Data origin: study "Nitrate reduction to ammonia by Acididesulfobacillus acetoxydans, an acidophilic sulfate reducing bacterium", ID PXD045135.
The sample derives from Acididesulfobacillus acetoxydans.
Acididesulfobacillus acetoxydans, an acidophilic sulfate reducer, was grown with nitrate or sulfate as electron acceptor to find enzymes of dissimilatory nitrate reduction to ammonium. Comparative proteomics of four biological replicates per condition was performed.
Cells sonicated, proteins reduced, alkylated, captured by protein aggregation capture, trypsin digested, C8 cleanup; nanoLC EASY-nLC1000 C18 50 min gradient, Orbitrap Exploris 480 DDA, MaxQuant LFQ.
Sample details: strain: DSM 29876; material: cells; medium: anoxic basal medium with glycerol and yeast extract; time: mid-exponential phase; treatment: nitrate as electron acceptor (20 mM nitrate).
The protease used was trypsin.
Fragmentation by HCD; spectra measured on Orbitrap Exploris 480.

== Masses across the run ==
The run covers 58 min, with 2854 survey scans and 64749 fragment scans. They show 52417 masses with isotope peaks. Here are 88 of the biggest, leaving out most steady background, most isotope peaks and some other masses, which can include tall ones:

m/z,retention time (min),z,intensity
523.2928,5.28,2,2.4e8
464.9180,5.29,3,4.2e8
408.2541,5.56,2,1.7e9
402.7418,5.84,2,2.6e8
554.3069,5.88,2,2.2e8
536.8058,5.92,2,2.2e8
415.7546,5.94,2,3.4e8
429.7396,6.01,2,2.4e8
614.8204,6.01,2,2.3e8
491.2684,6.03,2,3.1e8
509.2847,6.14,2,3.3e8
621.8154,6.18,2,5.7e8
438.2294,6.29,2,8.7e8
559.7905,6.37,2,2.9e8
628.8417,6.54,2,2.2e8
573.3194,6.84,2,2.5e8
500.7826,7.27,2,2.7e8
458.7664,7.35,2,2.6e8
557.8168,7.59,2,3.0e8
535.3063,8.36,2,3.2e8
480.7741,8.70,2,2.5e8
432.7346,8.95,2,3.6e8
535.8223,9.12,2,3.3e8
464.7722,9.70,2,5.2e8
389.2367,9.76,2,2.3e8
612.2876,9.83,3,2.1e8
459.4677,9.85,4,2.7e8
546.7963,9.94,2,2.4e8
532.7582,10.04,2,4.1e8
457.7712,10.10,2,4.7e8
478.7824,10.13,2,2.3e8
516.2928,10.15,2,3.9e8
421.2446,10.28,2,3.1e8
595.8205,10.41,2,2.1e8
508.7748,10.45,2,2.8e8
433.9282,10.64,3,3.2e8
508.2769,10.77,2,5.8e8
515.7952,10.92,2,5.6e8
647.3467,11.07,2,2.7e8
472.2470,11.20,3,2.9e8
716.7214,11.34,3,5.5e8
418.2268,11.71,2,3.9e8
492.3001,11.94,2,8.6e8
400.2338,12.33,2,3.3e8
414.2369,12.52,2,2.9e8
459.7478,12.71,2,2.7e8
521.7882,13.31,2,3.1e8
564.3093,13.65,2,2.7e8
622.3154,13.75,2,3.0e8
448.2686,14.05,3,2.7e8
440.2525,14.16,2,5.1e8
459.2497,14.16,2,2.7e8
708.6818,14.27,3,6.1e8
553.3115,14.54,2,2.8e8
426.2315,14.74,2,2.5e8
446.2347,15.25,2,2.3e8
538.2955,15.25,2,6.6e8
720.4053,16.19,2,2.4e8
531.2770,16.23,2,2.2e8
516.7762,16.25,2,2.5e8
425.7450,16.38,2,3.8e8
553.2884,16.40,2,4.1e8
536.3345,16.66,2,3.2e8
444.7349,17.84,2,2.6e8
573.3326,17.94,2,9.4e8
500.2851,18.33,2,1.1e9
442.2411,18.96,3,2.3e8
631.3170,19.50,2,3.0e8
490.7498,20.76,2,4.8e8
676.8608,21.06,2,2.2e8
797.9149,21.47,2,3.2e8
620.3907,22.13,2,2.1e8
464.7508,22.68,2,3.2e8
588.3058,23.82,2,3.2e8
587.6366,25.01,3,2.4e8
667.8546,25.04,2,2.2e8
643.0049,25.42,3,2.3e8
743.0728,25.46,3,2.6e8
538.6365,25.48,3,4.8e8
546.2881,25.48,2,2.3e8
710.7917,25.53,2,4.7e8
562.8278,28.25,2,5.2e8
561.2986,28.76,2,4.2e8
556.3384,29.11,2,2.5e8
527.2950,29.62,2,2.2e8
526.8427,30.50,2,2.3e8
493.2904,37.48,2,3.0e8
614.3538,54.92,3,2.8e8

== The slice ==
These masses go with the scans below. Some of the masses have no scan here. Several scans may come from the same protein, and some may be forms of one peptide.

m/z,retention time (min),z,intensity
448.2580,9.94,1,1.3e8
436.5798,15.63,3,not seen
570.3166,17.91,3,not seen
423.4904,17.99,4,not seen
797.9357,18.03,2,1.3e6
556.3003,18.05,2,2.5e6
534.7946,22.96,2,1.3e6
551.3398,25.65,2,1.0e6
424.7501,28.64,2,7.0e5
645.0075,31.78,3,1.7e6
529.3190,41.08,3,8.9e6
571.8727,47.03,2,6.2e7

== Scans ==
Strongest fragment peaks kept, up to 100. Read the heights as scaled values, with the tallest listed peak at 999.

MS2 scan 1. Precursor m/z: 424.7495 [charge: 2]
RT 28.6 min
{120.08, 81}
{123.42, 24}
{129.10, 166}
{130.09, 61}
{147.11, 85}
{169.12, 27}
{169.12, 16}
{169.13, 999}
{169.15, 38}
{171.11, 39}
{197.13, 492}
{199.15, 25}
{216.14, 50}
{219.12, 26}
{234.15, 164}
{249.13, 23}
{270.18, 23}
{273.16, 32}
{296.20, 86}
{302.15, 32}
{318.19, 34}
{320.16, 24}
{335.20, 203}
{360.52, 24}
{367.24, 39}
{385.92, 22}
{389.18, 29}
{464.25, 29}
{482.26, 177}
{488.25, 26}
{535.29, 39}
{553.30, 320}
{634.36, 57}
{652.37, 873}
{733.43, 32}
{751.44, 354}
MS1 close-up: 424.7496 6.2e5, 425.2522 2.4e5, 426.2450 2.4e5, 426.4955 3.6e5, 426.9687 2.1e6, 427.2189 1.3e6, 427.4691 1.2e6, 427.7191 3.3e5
Fragment assignments: 147.11 -> y1, 234.15 -> y2, 335.20 -> y3, 482.26 -> y4, 553.30 -> y5, 652.37 -> y6, 751.44 -> y7, 197.13 -> b2, 296.20 -> b3, 367.24 -> b4, 129.10 -> y1-H2O, 130.09 -> y1-NH3, 216.14 -> y2-H2O, 464.25 -> y4-H2O, 535.29 -> y5-H2O, 634.36 -> y6-H2O, 733.43 -> y7-H2O, 169.13 -> a2, 171.11 -> internal VA, 199.15 -> internal VV, 219.12 -> internal AF, 249.13 -> internal FT, 270.18 -> internal VVA, 302.15 -> internal AFT-H2O, 318.19 -> internal VAF, 320.16 -> internal AFT, 120.08 -> F immonium
Possible sequences:
1. PVVAFTSK - confident, 99%
Protein: CO dehydrogenase/acetyl-CoA synthase delta subunit, TIM barrel (DEACI_1303, A0A8S0VXF1)

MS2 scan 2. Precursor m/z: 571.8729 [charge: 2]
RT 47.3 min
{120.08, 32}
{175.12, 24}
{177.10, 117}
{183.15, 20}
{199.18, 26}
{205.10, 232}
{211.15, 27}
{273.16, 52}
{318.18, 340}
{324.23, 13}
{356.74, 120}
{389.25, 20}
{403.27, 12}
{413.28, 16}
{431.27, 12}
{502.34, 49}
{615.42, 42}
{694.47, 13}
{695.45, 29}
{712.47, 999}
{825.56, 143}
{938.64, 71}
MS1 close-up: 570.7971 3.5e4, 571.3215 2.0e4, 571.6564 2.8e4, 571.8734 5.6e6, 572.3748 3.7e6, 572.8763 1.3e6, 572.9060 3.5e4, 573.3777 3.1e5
Fragment assignments: 175.12 -> y1, 389.25 -> y3, 502.34 -> y4, 615.42 -> y5, 712.47 -> y6, 356.74 -> y6^2, 825.56 -> y7, 413.28 -> y7^2, 938.64 -> y8, 205.10 -> b2, 318.18 -> b3, 431.27 -> b4, 694.47 -> y6-H2O, 695.45 -> y6-NH3, 177.10 -> a2, 403.27 -> a4, 183.15 -> internal LP-CO, 211.15 -> internal LP, 324.23 -> internal LLP, 120.08 -> F immonium
Possible sequences:
1. GFLLPLLTLR - confident, 99%
Protein: CO dehydrogenase/acetyl-CoA synthase delta subunit, TIM barrel (DEACI_1303, A0A8S0VXF1)

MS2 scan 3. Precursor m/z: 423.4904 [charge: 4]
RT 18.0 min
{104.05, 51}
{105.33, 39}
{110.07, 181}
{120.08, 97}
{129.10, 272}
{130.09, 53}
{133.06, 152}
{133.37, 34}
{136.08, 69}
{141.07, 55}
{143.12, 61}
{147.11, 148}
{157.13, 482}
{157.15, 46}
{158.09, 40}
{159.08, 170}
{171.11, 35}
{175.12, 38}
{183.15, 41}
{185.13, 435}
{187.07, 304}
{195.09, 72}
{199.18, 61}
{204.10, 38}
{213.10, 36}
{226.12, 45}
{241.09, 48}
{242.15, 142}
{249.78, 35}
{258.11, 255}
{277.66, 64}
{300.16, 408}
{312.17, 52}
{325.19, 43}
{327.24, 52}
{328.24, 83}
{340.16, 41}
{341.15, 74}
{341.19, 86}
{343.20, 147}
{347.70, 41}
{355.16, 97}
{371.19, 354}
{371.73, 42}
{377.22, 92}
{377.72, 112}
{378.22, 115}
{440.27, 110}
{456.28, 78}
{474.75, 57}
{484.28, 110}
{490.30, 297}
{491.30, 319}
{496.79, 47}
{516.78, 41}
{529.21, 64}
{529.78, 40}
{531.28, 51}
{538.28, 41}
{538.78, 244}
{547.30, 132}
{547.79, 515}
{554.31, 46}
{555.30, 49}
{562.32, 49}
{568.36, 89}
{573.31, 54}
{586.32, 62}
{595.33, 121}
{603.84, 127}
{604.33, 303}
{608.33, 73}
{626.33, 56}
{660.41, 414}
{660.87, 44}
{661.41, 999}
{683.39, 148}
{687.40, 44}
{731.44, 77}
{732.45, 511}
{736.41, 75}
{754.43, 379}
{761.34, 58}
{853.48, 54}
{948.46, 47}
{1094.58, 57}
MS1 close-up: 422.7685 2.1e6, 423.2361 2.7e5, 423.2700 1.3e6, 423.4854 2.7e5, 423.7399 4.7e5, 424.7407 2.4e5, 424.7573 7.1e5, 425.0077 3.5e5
Fragment assignments: 147.11 -> y1, 341.19 -> y3, 440.27 -> y4, 568.36 -> y5, 683.39 -> y6, 754.43 -> y7, 377.72 -> y7^2, 547.79 -> y11^2, 604.33 -> y12^2, 660.87 -> y13^2, 185.13 -> b2, 300.16 -> b3, 371.19 -> b4, 484.28 -> b5, 626.33 -> b13^2, 129.10 -> y1-H2O, 130.09 -> y1-NH3, 736.41 -> y7-H2O, 538.78 -> y11-H2O^2, 595.33 -> y12-H2O^2, 157.13 -> a2, 343.20 -> a4, 456.28 -> a5, 258.11 -> internal ADA, 341.15 -> internal N[Ammonia-loss]SGV, 355.16 -> internal LN[Ammonia-loss]SG, 110.07 -> H immonium
Possible sequences:
1. IADALLN[Ammonia-loss]SGVADKVGHK - doubtful, 35%
Protein: CO dehydrogenase/acetyl-CoA synthase delta subunit, TIM barrel (DEACI_1303, A0A8S0VXF1), if the peptide is right

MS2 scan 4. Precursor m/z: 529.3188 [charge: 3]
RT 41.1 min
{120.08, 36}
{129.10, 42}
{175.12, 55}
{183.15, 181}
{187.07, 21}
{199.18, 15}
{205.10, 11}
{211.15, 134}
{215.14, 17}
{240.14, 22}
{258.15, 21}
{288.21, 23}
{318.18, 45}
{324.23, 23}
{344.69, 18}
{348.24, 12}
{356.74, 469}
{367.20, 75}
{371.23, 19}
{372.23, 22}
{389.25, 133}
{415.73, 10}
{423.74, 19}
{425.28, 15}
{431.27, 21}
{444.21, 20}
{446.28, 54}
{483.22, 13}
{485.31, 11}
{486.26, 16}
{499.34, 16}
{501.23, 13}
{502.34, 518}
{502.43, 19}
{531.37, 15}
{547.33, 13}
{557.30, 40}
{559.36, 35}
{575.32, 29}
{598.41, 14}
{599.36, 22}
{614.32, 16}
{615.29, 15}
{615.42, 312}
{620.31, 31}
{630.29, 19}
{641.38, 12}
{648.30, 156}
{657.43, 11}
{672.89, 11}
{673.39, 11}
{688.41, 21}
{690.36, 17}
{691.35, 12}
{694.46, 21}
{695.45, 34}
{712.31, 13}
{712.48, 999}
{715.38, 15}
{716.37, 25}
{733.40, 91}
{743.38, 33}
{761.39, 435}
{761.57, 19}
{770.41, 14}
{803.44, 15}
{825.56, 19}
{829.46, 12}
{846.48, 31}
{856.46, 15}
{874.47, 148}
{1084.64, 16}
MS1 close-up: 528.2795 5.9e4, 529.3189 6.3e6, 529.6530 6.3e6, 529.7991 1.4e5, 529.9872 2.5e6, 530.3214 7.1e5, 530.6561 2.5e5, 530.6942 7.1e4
Relative to scan 2, the neutral mass is about 443.20 Da heavier. Shared peaks include that scan's y1, y3, y4, y5, y6, y6^2 and y7. Moved by the same mass: scan 2's b2 to 648.30 (b6 here), b3 to 761.39 (b7 here), b4 to 874.47 (b8 here).
Fragment assignments: 175.12 -> y1, 288.21 -> y2, 389.25 -> y3, 502.34 -> y4, 615.42 -> y5, 712.48 -> y6, 356.74 -> y6^2, 825.56 -> y7, 187.07 -> b2, 444.21 -> b4, 501.23 -> b5, 648.30 -> b6, 761.39 -> b7, 874.47 -> b8, 486.26 -> b9^2, 372.23 -> y3-NH3, 485.31 -> y4-NH3, 694.46 -> y6-H2O, 695.45 -> y6-NH3, 483.22 -> b5-H2O, 630.29 -> b6-H2O, 743.38 -> b7-H2O, 856.46 -> b8-H2O, 620.31 -> a6, 733.40 -> a7, 846.48 -> a8, 183.15 -> internal LP-CO, 205.10 -> internal GF, 211.15 -> internal LP, 215.14 -> internal LT, 240.14 -> internal EK-H2O, 258.15 -> internal EK, 318.18 -> internal GFL, 425.28 -> internal PLLT, 431.27 -> internal GFLL, 446.28 -> internal KGFL, 120.08 -> F immonium
Possible sequences:
1. ADEKGFLLPLLTLR - confident, 99%
Protein: CO dehydrogenase/acetyl-CoA synthase delta subunit, TIM barrel (DEACI_1303, A0A8S0VXF1)

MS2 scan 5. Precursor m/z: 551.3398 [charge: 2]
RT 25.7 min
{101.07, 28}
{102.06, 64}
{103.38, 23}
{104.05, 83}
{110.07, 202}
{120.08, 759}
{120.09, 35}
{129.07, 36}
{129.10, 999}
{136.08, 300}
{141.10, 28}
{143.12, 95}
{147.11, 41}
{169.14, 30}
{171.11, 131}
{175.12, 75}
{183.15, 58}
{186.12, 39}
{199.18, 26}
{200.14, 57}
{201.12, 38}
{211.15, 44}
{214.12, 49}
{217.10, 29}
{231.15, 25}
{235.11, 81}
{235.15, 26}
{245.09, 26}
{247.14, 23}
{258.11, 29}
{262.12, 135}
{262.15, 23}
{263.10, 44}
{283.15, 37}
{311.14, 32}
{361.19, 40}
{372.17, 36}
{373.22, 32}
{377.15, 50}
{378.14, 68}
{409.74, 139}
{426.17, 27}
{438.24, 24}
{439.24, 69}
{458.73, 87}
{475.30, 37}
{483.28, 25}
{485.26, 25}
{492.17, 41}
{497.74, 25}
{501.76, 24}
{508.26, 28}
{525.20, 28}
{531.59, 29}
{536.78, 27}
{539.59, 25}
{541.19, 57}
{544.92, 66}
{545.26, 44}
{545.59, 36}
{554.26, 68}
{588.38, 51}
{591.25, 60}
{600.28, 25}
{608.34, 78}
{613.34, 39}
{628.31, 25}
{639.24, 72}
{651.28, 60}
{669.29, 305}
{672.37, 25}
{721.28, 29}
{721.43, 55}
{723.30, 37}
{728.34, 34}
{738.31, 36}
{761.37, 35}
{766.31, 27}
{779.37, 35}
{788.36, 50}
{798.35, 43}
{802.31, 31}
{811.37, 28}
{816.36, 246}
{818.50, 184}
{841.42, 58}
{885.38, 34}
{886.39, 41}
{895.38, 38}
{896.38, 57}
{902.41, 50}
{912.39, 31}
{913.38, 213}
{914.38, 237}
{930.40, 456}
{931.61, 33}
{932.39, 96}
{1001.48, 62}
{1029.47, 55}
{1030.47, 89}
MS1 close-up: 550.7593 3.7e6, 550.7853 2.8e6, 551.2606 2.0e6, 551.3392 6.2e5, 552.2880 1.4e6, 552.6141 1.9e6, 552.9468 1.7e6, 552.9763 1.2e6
Fragment assignments: 147.11 -> y1, 438.24 -> y3, 608.34 -> y5, 721.43 -> y6, 409.74 -> y7^2, 171.11 -> b2, 129.10 -> y1-H2O, 143.12 -> a2, 101.07 -> Q immonium, 136.08 -> Y immonium
Possible sequences:
1. AVLPLAVQYK - fairly confident, 90%
Protein: Methyltetrahydrofolate:corrinoid/iron-sulfur protein methyltransferase (DEACI_1617, A0A8S0XDE0)

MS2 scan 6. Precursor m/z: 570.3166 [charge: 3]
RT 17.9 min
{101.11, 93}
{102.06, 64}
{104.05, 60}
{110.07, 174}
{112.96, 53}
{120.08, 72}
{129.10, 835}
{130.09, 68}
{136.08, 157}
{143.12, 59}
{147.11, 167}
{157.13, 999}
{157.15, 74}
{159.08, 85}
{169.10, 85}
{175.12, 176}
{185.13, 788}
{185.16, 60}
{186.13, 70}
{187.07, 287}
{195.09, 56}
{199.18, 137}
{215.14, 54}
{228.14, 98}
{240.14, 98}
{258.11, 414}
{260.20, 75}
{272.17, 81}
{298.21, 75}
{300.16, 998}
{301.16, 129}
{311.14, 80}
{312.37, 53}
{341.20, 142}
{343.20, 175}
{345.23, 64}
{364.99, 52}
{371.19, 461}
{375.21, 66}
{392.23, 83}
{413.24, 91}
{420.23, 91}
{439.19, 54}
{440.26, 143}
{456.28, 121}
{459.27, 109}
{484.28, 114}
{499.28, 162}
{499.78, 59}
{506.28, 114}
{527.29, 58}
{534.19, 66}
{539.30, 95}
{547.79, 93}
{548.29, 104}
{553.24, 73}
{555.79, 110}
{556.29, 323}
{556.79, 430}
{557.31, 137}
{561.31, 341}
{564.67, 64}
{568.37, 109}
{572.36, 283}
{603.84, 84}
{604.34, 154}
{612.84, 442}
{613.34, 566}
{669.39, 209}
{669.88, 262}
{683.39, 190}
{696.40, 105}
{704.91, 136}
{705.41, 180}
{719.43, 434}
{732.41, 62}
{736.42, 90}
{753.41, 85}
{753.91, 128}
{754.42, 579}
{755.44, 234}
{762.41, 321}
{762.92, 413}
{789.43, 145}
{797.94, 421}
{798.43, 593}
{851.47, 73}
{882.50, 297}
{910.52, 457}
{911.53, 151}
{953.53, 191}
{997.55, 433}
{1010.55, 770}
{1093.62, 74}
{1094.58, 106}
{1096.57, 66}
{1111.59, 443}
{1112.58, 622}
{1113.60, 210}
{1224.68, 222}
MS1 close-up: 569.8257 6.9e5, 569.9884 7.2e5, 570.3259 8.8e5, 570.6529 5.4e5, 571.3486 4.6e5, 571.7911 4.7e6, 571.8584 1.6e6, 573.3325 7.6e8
Fragment assignments: 147.11 -> y1, 341.20 -> y3, 440.26 -> y4, 568.37 -> y5, 683.39 -> y6, 754.42 -> y7, 910.52 -> y9, 997.55 -> y10, 499.28 -> y10^2, 1112.58 -> y11, 556.79 -> y11^2, 613.34 -> y12^2, 669.88 -> y13^2, 705.41 -> y14^2, 762.92 -> y15^2, 798.43 -> y16^2, 185.13 -> b2, 300.16 -> b3, 371.19 -> b4, 484.28 -> b5, 129.10 -> y1-H2O, 130.09 -> y1-NH3, 736.42 -> y7-H2O, 1094.58 -> y11-H2O, 547.79 -> y11-H2O^2, 604.34 -> y12-H2O^2, 696.40 -> y14-H2O^2, 753.91 -> y15-H2O^2, 789.43 -> y16-H2O^2, 157.13 -> a2, 272.17 -> a3, 343.20 -> a4, 456.28 -> a5, 159.08 -> internal AD-CO, 187.07 -> internal AD, 195.09 -> internal GH, 228.14 -> internal GVA, 258.11 -> internal ADA, 413.24 -> internal DALL, 101.11 -> K immonium, 110.07 -> H immonium, 548.29 -> y11-H2O^2 isotope
Possible sequences:
1. IADALLN[Deamidated]SGVADKVGHK - fairly confident, 95%
Protein: CO dehydrogenase/acetyl-CoA synthase delta subunit, TIM barrel (DEACI_1303, A0A8S0VXF1)

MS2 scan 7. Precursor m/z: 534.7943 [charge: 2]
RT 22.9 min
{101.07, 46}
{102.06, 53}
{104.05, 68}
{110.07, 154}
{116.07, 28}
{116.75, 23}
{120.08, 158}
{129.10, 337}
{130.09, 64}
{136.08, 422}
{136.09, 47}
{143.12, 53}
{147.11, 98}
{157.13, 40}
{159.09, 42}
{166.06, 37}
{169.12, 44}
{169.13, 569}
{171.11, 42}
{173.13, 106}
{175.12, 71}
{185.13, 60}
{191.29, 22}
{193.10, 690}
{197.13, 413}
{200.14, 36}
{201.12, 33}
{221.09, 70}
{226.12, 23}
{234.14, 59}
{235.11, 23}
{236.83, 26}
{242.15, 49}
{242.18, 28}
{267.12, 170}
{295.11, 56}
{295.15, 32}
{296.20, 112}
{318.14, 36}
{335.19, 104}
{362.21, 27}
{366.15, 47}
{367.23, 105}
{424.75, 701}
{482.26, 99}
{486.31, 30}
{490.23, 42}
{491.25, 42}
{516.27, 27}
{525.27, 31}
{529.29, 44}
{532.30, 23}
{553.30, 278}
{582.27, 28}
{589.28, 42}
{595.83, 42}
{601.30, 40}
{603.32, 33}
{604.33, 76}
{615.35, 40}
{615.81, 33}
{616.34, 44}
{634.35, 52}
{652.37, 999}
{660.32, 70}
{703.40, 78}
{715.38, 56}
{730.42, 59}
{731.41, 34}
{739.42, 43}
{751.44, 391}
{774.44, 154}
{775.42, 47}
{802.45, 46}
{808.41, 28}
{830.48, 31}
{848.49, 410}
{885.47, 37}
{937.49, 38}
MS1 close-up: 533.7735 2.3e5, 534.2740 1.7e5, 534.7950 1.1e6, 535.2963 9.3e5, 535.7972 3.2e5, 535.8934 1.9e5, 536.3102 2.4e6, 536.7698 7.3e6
Relative to scan 1, this peptide measures about 220.09 Da heavier. The peaks in common include scan 1's y1, y2, y3, y4, y5, y6 and y7.
Fragment assignments: 147.11 -> y1, 234.14 -> y2, 335.19 -> y3, 482.26 -> y4, 553.30 -> y5, 652.37 -> y6, 751.44 -> y7, 848.49 -> y8, 424.75 -> y8^2, 221.09 -> b2, 318.14 -> b3, 516.27 -> b5, 129.10 -> y1-H2O, 130.09 -> y1-NH3, 634.35 -> y6-H2O, 830.48 -> y8-H2O, 193.10 -> a2, 143.12 -> internal VA-CO, 169.13 -> internal PV-CO, 171.11 -> internal VA, 197.13 -> internal PV, 296.20 -> internal PVV, 367.23 -> internal PVVA, 615.35 -> internal PVVAFT, 120.08 -> F immonium, 136.08 -> Y immonium
Possible sequences:
1. GYPVVAFTSK - confident, 99%
Protein: CO dehydrogenase/acetyl-CoA synthase delta subunit, TIM barrel (DEACI_1303, A0A8S0VXF1)

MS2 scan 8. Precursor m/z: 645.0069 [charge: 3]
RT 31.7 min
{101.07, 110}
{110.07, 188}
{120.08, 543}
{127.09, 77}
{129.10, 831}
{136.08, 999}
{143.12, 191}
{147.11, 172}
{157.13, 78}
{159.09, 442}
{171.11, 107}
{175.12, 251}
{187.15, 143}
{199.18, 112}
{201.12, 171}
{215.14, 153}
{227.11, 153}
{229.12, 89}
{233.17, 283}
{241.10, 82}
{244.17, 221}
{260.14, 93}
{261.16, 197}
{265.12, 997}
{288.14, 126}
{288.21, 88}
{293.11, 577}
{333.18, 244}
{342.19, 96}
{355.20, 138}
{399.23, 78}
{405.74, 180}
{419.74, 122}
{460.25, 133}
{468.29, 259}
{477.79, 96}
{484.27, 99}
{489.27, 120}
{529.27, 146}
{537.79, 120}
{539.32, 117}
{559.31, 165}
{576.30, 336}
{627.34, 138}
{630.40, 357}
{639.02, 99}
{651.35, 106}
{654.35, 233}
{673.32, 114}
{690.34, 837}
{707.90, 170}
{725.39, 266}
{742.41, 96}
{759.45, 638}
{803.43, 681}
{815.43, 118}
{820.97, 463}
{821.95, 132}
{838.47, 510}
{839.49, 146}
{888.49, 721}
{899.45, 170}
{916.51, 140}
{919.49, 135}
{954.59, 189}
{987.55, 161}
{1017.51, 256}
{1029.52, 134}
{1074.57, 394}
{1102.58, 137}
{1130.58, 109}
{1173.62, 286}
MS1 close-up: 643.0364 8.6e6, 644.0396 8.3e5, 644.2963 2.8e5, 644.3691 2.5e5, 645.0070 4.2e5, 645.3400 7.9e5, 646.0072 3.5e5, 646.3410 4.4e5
Fragment assignments: 147.11 -> y1, 333.18 -> y3, 489.27 -> y5, 576.30 -> y6, 690.34 -> y7, 803.43 -> y8, 916.51 -> y9, 987.55 -> y10, 1102.58 -> y11, 1173.62 -> y12, 707.90 -> y14^2, 293.11 -> b2, 1017.51 -> b9, 1130.58 -> b10, 129.10 -> y1-H2O, 673.32 -> y7-NH3, 265.12 -> a2, 355.20 -> internal PEK, 468.29 -> internal PEKI, 654.35 -> internal PEKIAD, 136.08 -> Y immonium
Possible sequences:
1. YEPEKIADALLNSGVADK - confident, 99%
Protein: CO dehydrogenase/acetyl-CoA synthase delta subunit, TIM barrel (DEACI_1303, A0A8S0VXF1)
Probable co-eluting peptide: LTWEEGTALLR, charge 2, m/z 644.86; its peaks: 175.12 -> y1, 215.14 -> b2, 288.21 -> y2, 630.40 -> y6, 759.45 -> y7, 888.49 -> y8, 1074.57 -> y9

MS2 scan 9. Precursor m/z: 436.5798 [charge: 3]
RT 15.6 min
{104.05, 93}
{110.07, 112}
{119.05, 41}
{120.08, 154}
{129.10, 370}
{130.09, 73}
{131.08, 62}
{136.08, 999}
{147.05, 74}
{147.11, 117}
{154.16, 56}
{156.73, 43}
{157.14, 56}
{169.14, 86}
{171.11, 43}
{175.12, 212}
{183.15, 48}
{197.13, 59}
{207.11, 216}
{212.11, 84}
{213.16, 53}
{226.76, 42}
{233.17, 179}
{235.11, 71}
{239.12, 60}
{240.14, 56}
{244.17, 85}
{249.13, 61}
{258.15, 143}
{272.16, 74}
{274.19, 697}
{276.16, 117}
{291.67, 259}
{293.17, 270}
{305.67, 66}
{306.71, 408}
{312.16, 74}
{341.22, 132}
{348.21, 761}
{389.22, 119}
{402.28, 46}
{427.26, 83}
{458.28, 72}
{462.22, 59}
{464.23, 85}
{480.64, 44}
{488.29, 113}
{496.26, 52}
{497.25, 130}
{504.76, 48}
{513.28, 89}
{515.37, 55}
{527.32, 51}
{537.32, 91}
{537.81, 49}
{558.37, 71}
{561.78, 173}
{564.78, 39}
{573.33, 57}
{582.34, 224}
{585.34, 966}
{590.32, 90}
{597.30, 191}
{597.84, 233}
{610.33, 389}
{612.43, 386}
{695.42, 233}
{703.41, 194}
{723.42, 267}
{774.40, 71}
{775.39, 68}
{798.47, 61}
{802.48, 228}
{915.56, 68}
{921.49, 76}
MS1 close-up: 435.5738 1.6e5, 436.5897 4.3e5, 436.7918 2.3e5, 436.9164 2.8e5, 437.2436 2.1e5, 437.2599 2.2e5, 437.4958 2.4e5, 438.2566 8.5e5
Fragment assignments: 147.11 -> y1, 276.16 -> y2, 462.22 -> y4, 590.32 -> y5, 703.41 -> y6, 802.48 -> y7, 915.56 -> y8, 458.28 -> y8^2, 537.32 -> y10^2, 235.11 -> b2, 129.10 -> y1-H2O, 130.09 -> y1-NH3, 258.15 -> y2-H2O, 207.11 -> a2, 272.16 -> internal SAI, 136.08 -> Y immonium
Possible sequences:
1. YASAIVLKADEK - confident, 99%
Protein: CO dehydrogenase/acetyl-CoA synthase delta subunit, TIM barrel (DEACI_1303, A0A8S0VXF1)
Probable co-eluting peptide: IGGREPIPVDVR, charge 3, m/z 436.59; its peaks: 171.11 -> b2, 175.12 -> y1, 274.19 -> y2, 389.22 -> y3, 488.29 -> y4, 513.28 -> b5, 585.34 -> y5, 610.33 -> b6

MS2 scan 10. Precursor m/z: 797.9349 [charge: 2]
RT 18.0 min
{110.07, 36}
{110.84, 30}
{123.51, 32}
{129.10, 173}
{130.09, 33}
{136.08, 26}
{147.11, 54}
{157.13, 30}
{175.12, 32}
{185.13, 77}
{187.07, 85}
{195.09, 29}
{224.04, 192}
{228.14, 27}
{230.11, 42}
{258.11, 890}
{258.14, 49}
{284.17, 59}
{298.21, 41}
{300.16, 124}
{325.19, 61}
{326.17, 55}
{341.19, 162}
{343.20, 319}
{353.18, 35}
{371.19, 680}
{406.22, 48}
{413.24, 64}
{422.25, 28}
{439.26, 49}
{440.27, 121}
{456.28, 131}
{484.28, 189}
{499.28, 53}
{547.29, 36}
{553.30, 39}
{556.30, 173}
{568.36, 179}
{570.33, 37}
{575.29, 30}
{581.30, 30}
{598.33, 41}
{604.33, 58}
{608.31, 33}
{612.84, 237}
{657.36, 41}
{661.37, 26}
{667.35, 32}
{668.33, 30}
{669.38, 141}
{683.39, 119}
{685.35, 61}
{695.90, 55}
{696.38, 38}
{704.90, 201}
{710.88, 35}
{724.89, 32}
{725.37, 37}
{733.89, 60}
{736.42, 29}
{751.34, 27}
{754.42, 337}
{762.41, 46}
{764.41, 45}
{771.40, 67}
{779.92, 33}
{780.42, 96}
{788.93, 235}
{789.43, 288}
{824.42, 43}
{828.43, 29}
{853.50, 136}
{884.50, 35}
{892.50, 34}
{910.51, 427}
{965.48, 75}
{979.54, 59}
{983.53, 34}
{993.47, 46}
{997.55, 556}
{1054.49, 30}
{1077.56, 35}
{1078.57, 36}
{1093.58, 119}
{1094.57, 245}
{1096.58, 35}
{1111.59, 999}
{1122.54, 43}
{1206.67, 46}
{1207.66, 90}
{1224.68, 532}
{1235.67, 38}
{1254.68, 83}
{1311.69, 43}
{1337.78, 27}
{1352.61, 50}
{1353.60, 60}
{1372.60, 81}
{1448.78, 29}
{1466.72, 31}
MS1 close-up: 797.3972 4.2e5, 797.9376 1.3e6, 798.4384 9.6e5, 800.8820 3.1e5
Compared with scan 6, the neutral mass is about 114.07 Da lighter. Shared peaks include that scan's y3, y4, y5, y6, y7, y9, y10 and y10^2. Shifted by that mass, divided by the ion's charge: scan 6's y12^2 to 556.30 (y11^2 here), y13^2 to 612.84 (y12^2 here).
Fragment assignments: 147.11 -> y1, 284.17 -> y2, 341.19 -> y3, 440.27 -> y4, 568.36 -> y5, 683.39 -> y6, 754.42 -> y7, 853.50 -> y8, 910.51 -> y9, 997.55 -> y10, 499.28 -> y10^2, 1111.59 -> y11, 556.30 -> y11^2, 1224.68 -> y12, 612.84 -> y12^2, 1337.78 -> y13, 669.38 -> y13^2, 704.90 -> y14^2, 762.41 -> y15^2, 187.07 -> b2, 258.11 -> b3, 371.19 -> b4, 484.28 -> b5, 598.33 -> b6, 685.35 -> b7, 1254.68 -> b13, 1311.69 -> b14, 1448.78 -> b15, 724.89 -> b15^2, 129.10 -> y1-H2O, 130.09 -> y1-NH3, 422.25 -> y4-H2O, 736.42 -> y7-H2O, 892.50 -> y9-H2O, 979.54 -> y10-H2O, 1093.58 -> y11-H2O, 1094.57 -> y11-NH3, 547.29 -> y11-H2O^2, 1206.67 -> y12-H2O, 1207.66 -> y12-NH3, 604.33 -> y12-NH3^2, 695.90 -> y14-H2O^2, 696.38 -> y14-NH3^2, 353.18 -> b4-H2O, 581.30 -> b6-NH3, 667.35 -> b7-H2O, 668.33 -> b7-NH3, 824.42 -> b9-NH3, 230.11 -> a3, 343.20 -> a4, 456.28 -> a5, 570.33 -> a6, 657.36 -> a7, 788.93 -> parent-H2O^2, 789.43 -> parent-NH3^2, 157.13 -> internal AL-CO, 185.13 -> internal AL, 195.09 -> internal GH, 228.14 -> internal LN, 298.21 -> internal ALL, 300.16 -> internal DAL, 413.24 -> internal DALL, 110.07 -> H immonium
Possible sequences:
1. ADALLNSGVADKVGHK - confident, 99%
Protein: CO dehydrogenase/acetyl-CoA synthase delta subunit, TIM barrel (DEACI_1303, A0A8S0VXF1)

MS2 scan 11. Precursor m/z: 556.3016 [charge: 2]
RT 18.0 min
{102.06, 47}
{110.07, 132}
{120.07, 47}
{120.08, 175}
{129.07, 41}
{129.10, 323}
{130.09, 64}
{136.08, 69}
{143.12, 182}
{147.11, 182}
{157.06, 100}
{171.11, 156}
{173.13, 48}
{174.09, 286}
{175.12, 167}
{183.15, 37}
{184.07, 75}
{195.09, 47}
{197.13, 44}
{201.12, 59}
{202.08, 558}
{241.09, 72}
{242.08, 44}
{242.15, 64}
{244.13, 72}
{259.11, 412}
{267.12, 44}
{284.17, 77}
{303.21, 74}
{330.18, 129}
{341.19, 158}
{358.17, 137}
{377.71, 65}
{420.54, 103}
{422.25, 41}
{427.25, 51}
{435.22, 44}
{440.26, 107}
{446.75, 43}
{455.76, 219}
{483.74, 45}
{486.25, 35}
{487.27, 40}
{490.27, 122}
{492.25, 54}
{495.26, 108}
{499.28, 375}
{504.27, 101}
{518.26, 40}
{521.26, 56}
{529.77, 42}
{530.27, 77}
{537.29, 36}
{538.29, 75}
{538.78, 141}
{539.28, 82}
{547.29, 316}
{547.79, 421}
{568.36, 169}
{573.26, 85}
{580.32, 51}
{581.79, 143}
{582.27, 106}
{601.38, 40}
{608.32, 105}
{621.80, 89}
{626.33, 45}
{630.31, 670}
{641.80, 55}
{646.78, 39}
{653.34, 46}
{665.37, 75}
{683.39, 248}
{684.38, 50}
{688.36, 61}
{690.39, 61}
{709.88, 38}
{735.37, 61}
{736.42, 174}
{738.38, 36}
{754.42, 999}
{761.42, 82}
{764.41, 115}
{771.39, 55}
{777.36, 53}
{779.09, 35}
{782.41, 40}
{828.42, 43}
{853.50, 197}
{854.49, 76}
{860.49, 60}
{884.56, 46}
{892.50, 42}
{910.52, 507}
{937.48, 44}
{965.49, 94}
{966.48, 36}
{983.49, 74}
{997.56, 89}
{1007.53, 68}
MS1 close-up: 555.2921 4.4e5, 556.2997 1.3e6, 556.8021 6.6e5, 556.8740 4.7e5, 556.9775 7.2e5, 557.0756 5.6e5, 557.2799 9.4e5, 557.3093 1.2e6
Against scan 10, the neutral mass is about 483.27 Da lighter. The two peak together, so the shorter may have broken off the longer in the ion source. Recurring here: scan 10's y3, y4, y5, y6, y7, y8, y9 and y10^2. Moved by the same mass: scan 10's b7 to 202.08 (b2 here), b14 to 828.42 (b9 here), b15 to 965.49 (b10 here).
Fragment assignments: 147.11 -> y1, 284.17 -> y2, 341.19 -> y3, 440.26 -> y4, 568.36 -> y5, 683.39 -> y6, 754.42 -> y7, 377.71 -> y7^2, 853.50 -> y8, 427.25 -> y8^2, 910.52 -> y9, 455.76 -> y9^2, 499.28 -> y10^2, 202.08 -> b2, 259.11 -> b3, 358.17 -> b4, 828.42 -> b9, 965.49 -> b10, 129.10 -> y1-H2O, 130.09 -> y1-NH3, 422.25 -> y4-H2O, 736.42 -> y7-H2O, 892.50 -> y9-H2O, 446.75 -> y9-H2O^2, 490.27 -> y10-H2O^2, 184.07 -> b2-H2O, 241.09 -> b3-H2O, 242.08 -> b3-NH3, 174.09 -> a2, 330.18 -> a4, 937.48 -> a10, 547.29 -> parent-H2O^2, 547.79 -> parent-NH3^2, 143.12 -> internal VA-CO, 171.11 -> internal VA, 195.09 -> internal GH, 244.13 -> internal DK, 110.07 -> H immonium
Possible sequences:
1. NSGVADKVGHK - confident, 99%
Protein: CO dehydrogenase/acetyl-CoA synthase delta subunit, TIM barrel (DEACI_1303, A0A8S0VXF1)

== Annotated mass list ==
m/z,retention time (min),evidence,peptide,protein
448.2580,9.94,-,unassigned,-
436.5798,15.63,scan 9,YASAIVLKADEK,"CO dehydrogenase/acetyl-CoA synthase delta subunit, TIM barrel (A0A8S0VXF1)"
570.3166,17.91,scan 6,IADALLN[Deamidated]SGVADKVGHK,"CO dehydrogenase/acetyl-CoA synthase delta subunit, TIM barrel (A0A8S0VXF1)"
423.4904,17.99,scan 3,IADALLN[Ammonia-loss]SGVADKVGHK (only a guess),"CO dehydrogenase/acetyl-CoA synthase delta subunit, TIM barrel (A0A8S0VXF1), if the peptide is right"
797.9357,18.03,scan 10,ADALLNSGVADKVGHK,"CO dehydrogenase/acetyl-CoA synthase delta subunit, TIM barrel (A0A8S0VXF1)"
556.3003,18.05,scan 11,NSGVADKVGHK,"CO dehydrogenase/acetyl-CoA synthase delta subunit, TIM barrel (A0A8S0VXF1)"
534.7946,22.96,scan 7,GYPVVAFTSK,"CO dehydrogenase/acetyl-CoA synthase delta subunit, TIM barrel (A0A8S0VXF1)"
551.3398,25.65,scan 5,AVLPLAVQYK,Methyltetrahydrofolate:corrinoid/iron-sulfur protein methyltransferase (A0A8S0XDE0)
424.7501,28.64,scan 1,PVVAFTSK,"CO dehydrogenase/acetyl-CoA synthase delta subunit, TIM barrel (A0A8S0VXF1)"
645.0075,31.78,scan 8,YEPEKIADALLNSGVADK,"CO dehydrogenase/acetyl-CoA synthase delta subunit, TIM barrel (A0A8S0VXF1)"
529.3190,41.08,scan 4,ADEKGFLLPLLTLR,"CO dehydrogenase/acetyl-CoA synthase delta subunit, TIM barrel (A0A8S0VXF1)"
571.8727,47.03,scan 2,GFLLPLLTLR,"CO dehydrogenase/acetyl-CoA synthase delta subunit, TIM barrel (A0A8S0VXF1)"

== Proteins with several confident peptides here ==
- Scans 1, 2, 4, 6, 7, 8, 9, 10 and 11: 9 peptides of CO dehydrogenase/acetyl-CoA synthase delta subunit, TIM barrel (DEACI_1303, A0A8S0VXF1). These scans cover residues 258-267, 284-305 and 379-400 of its 443 residues. Scan 3 may belong here too.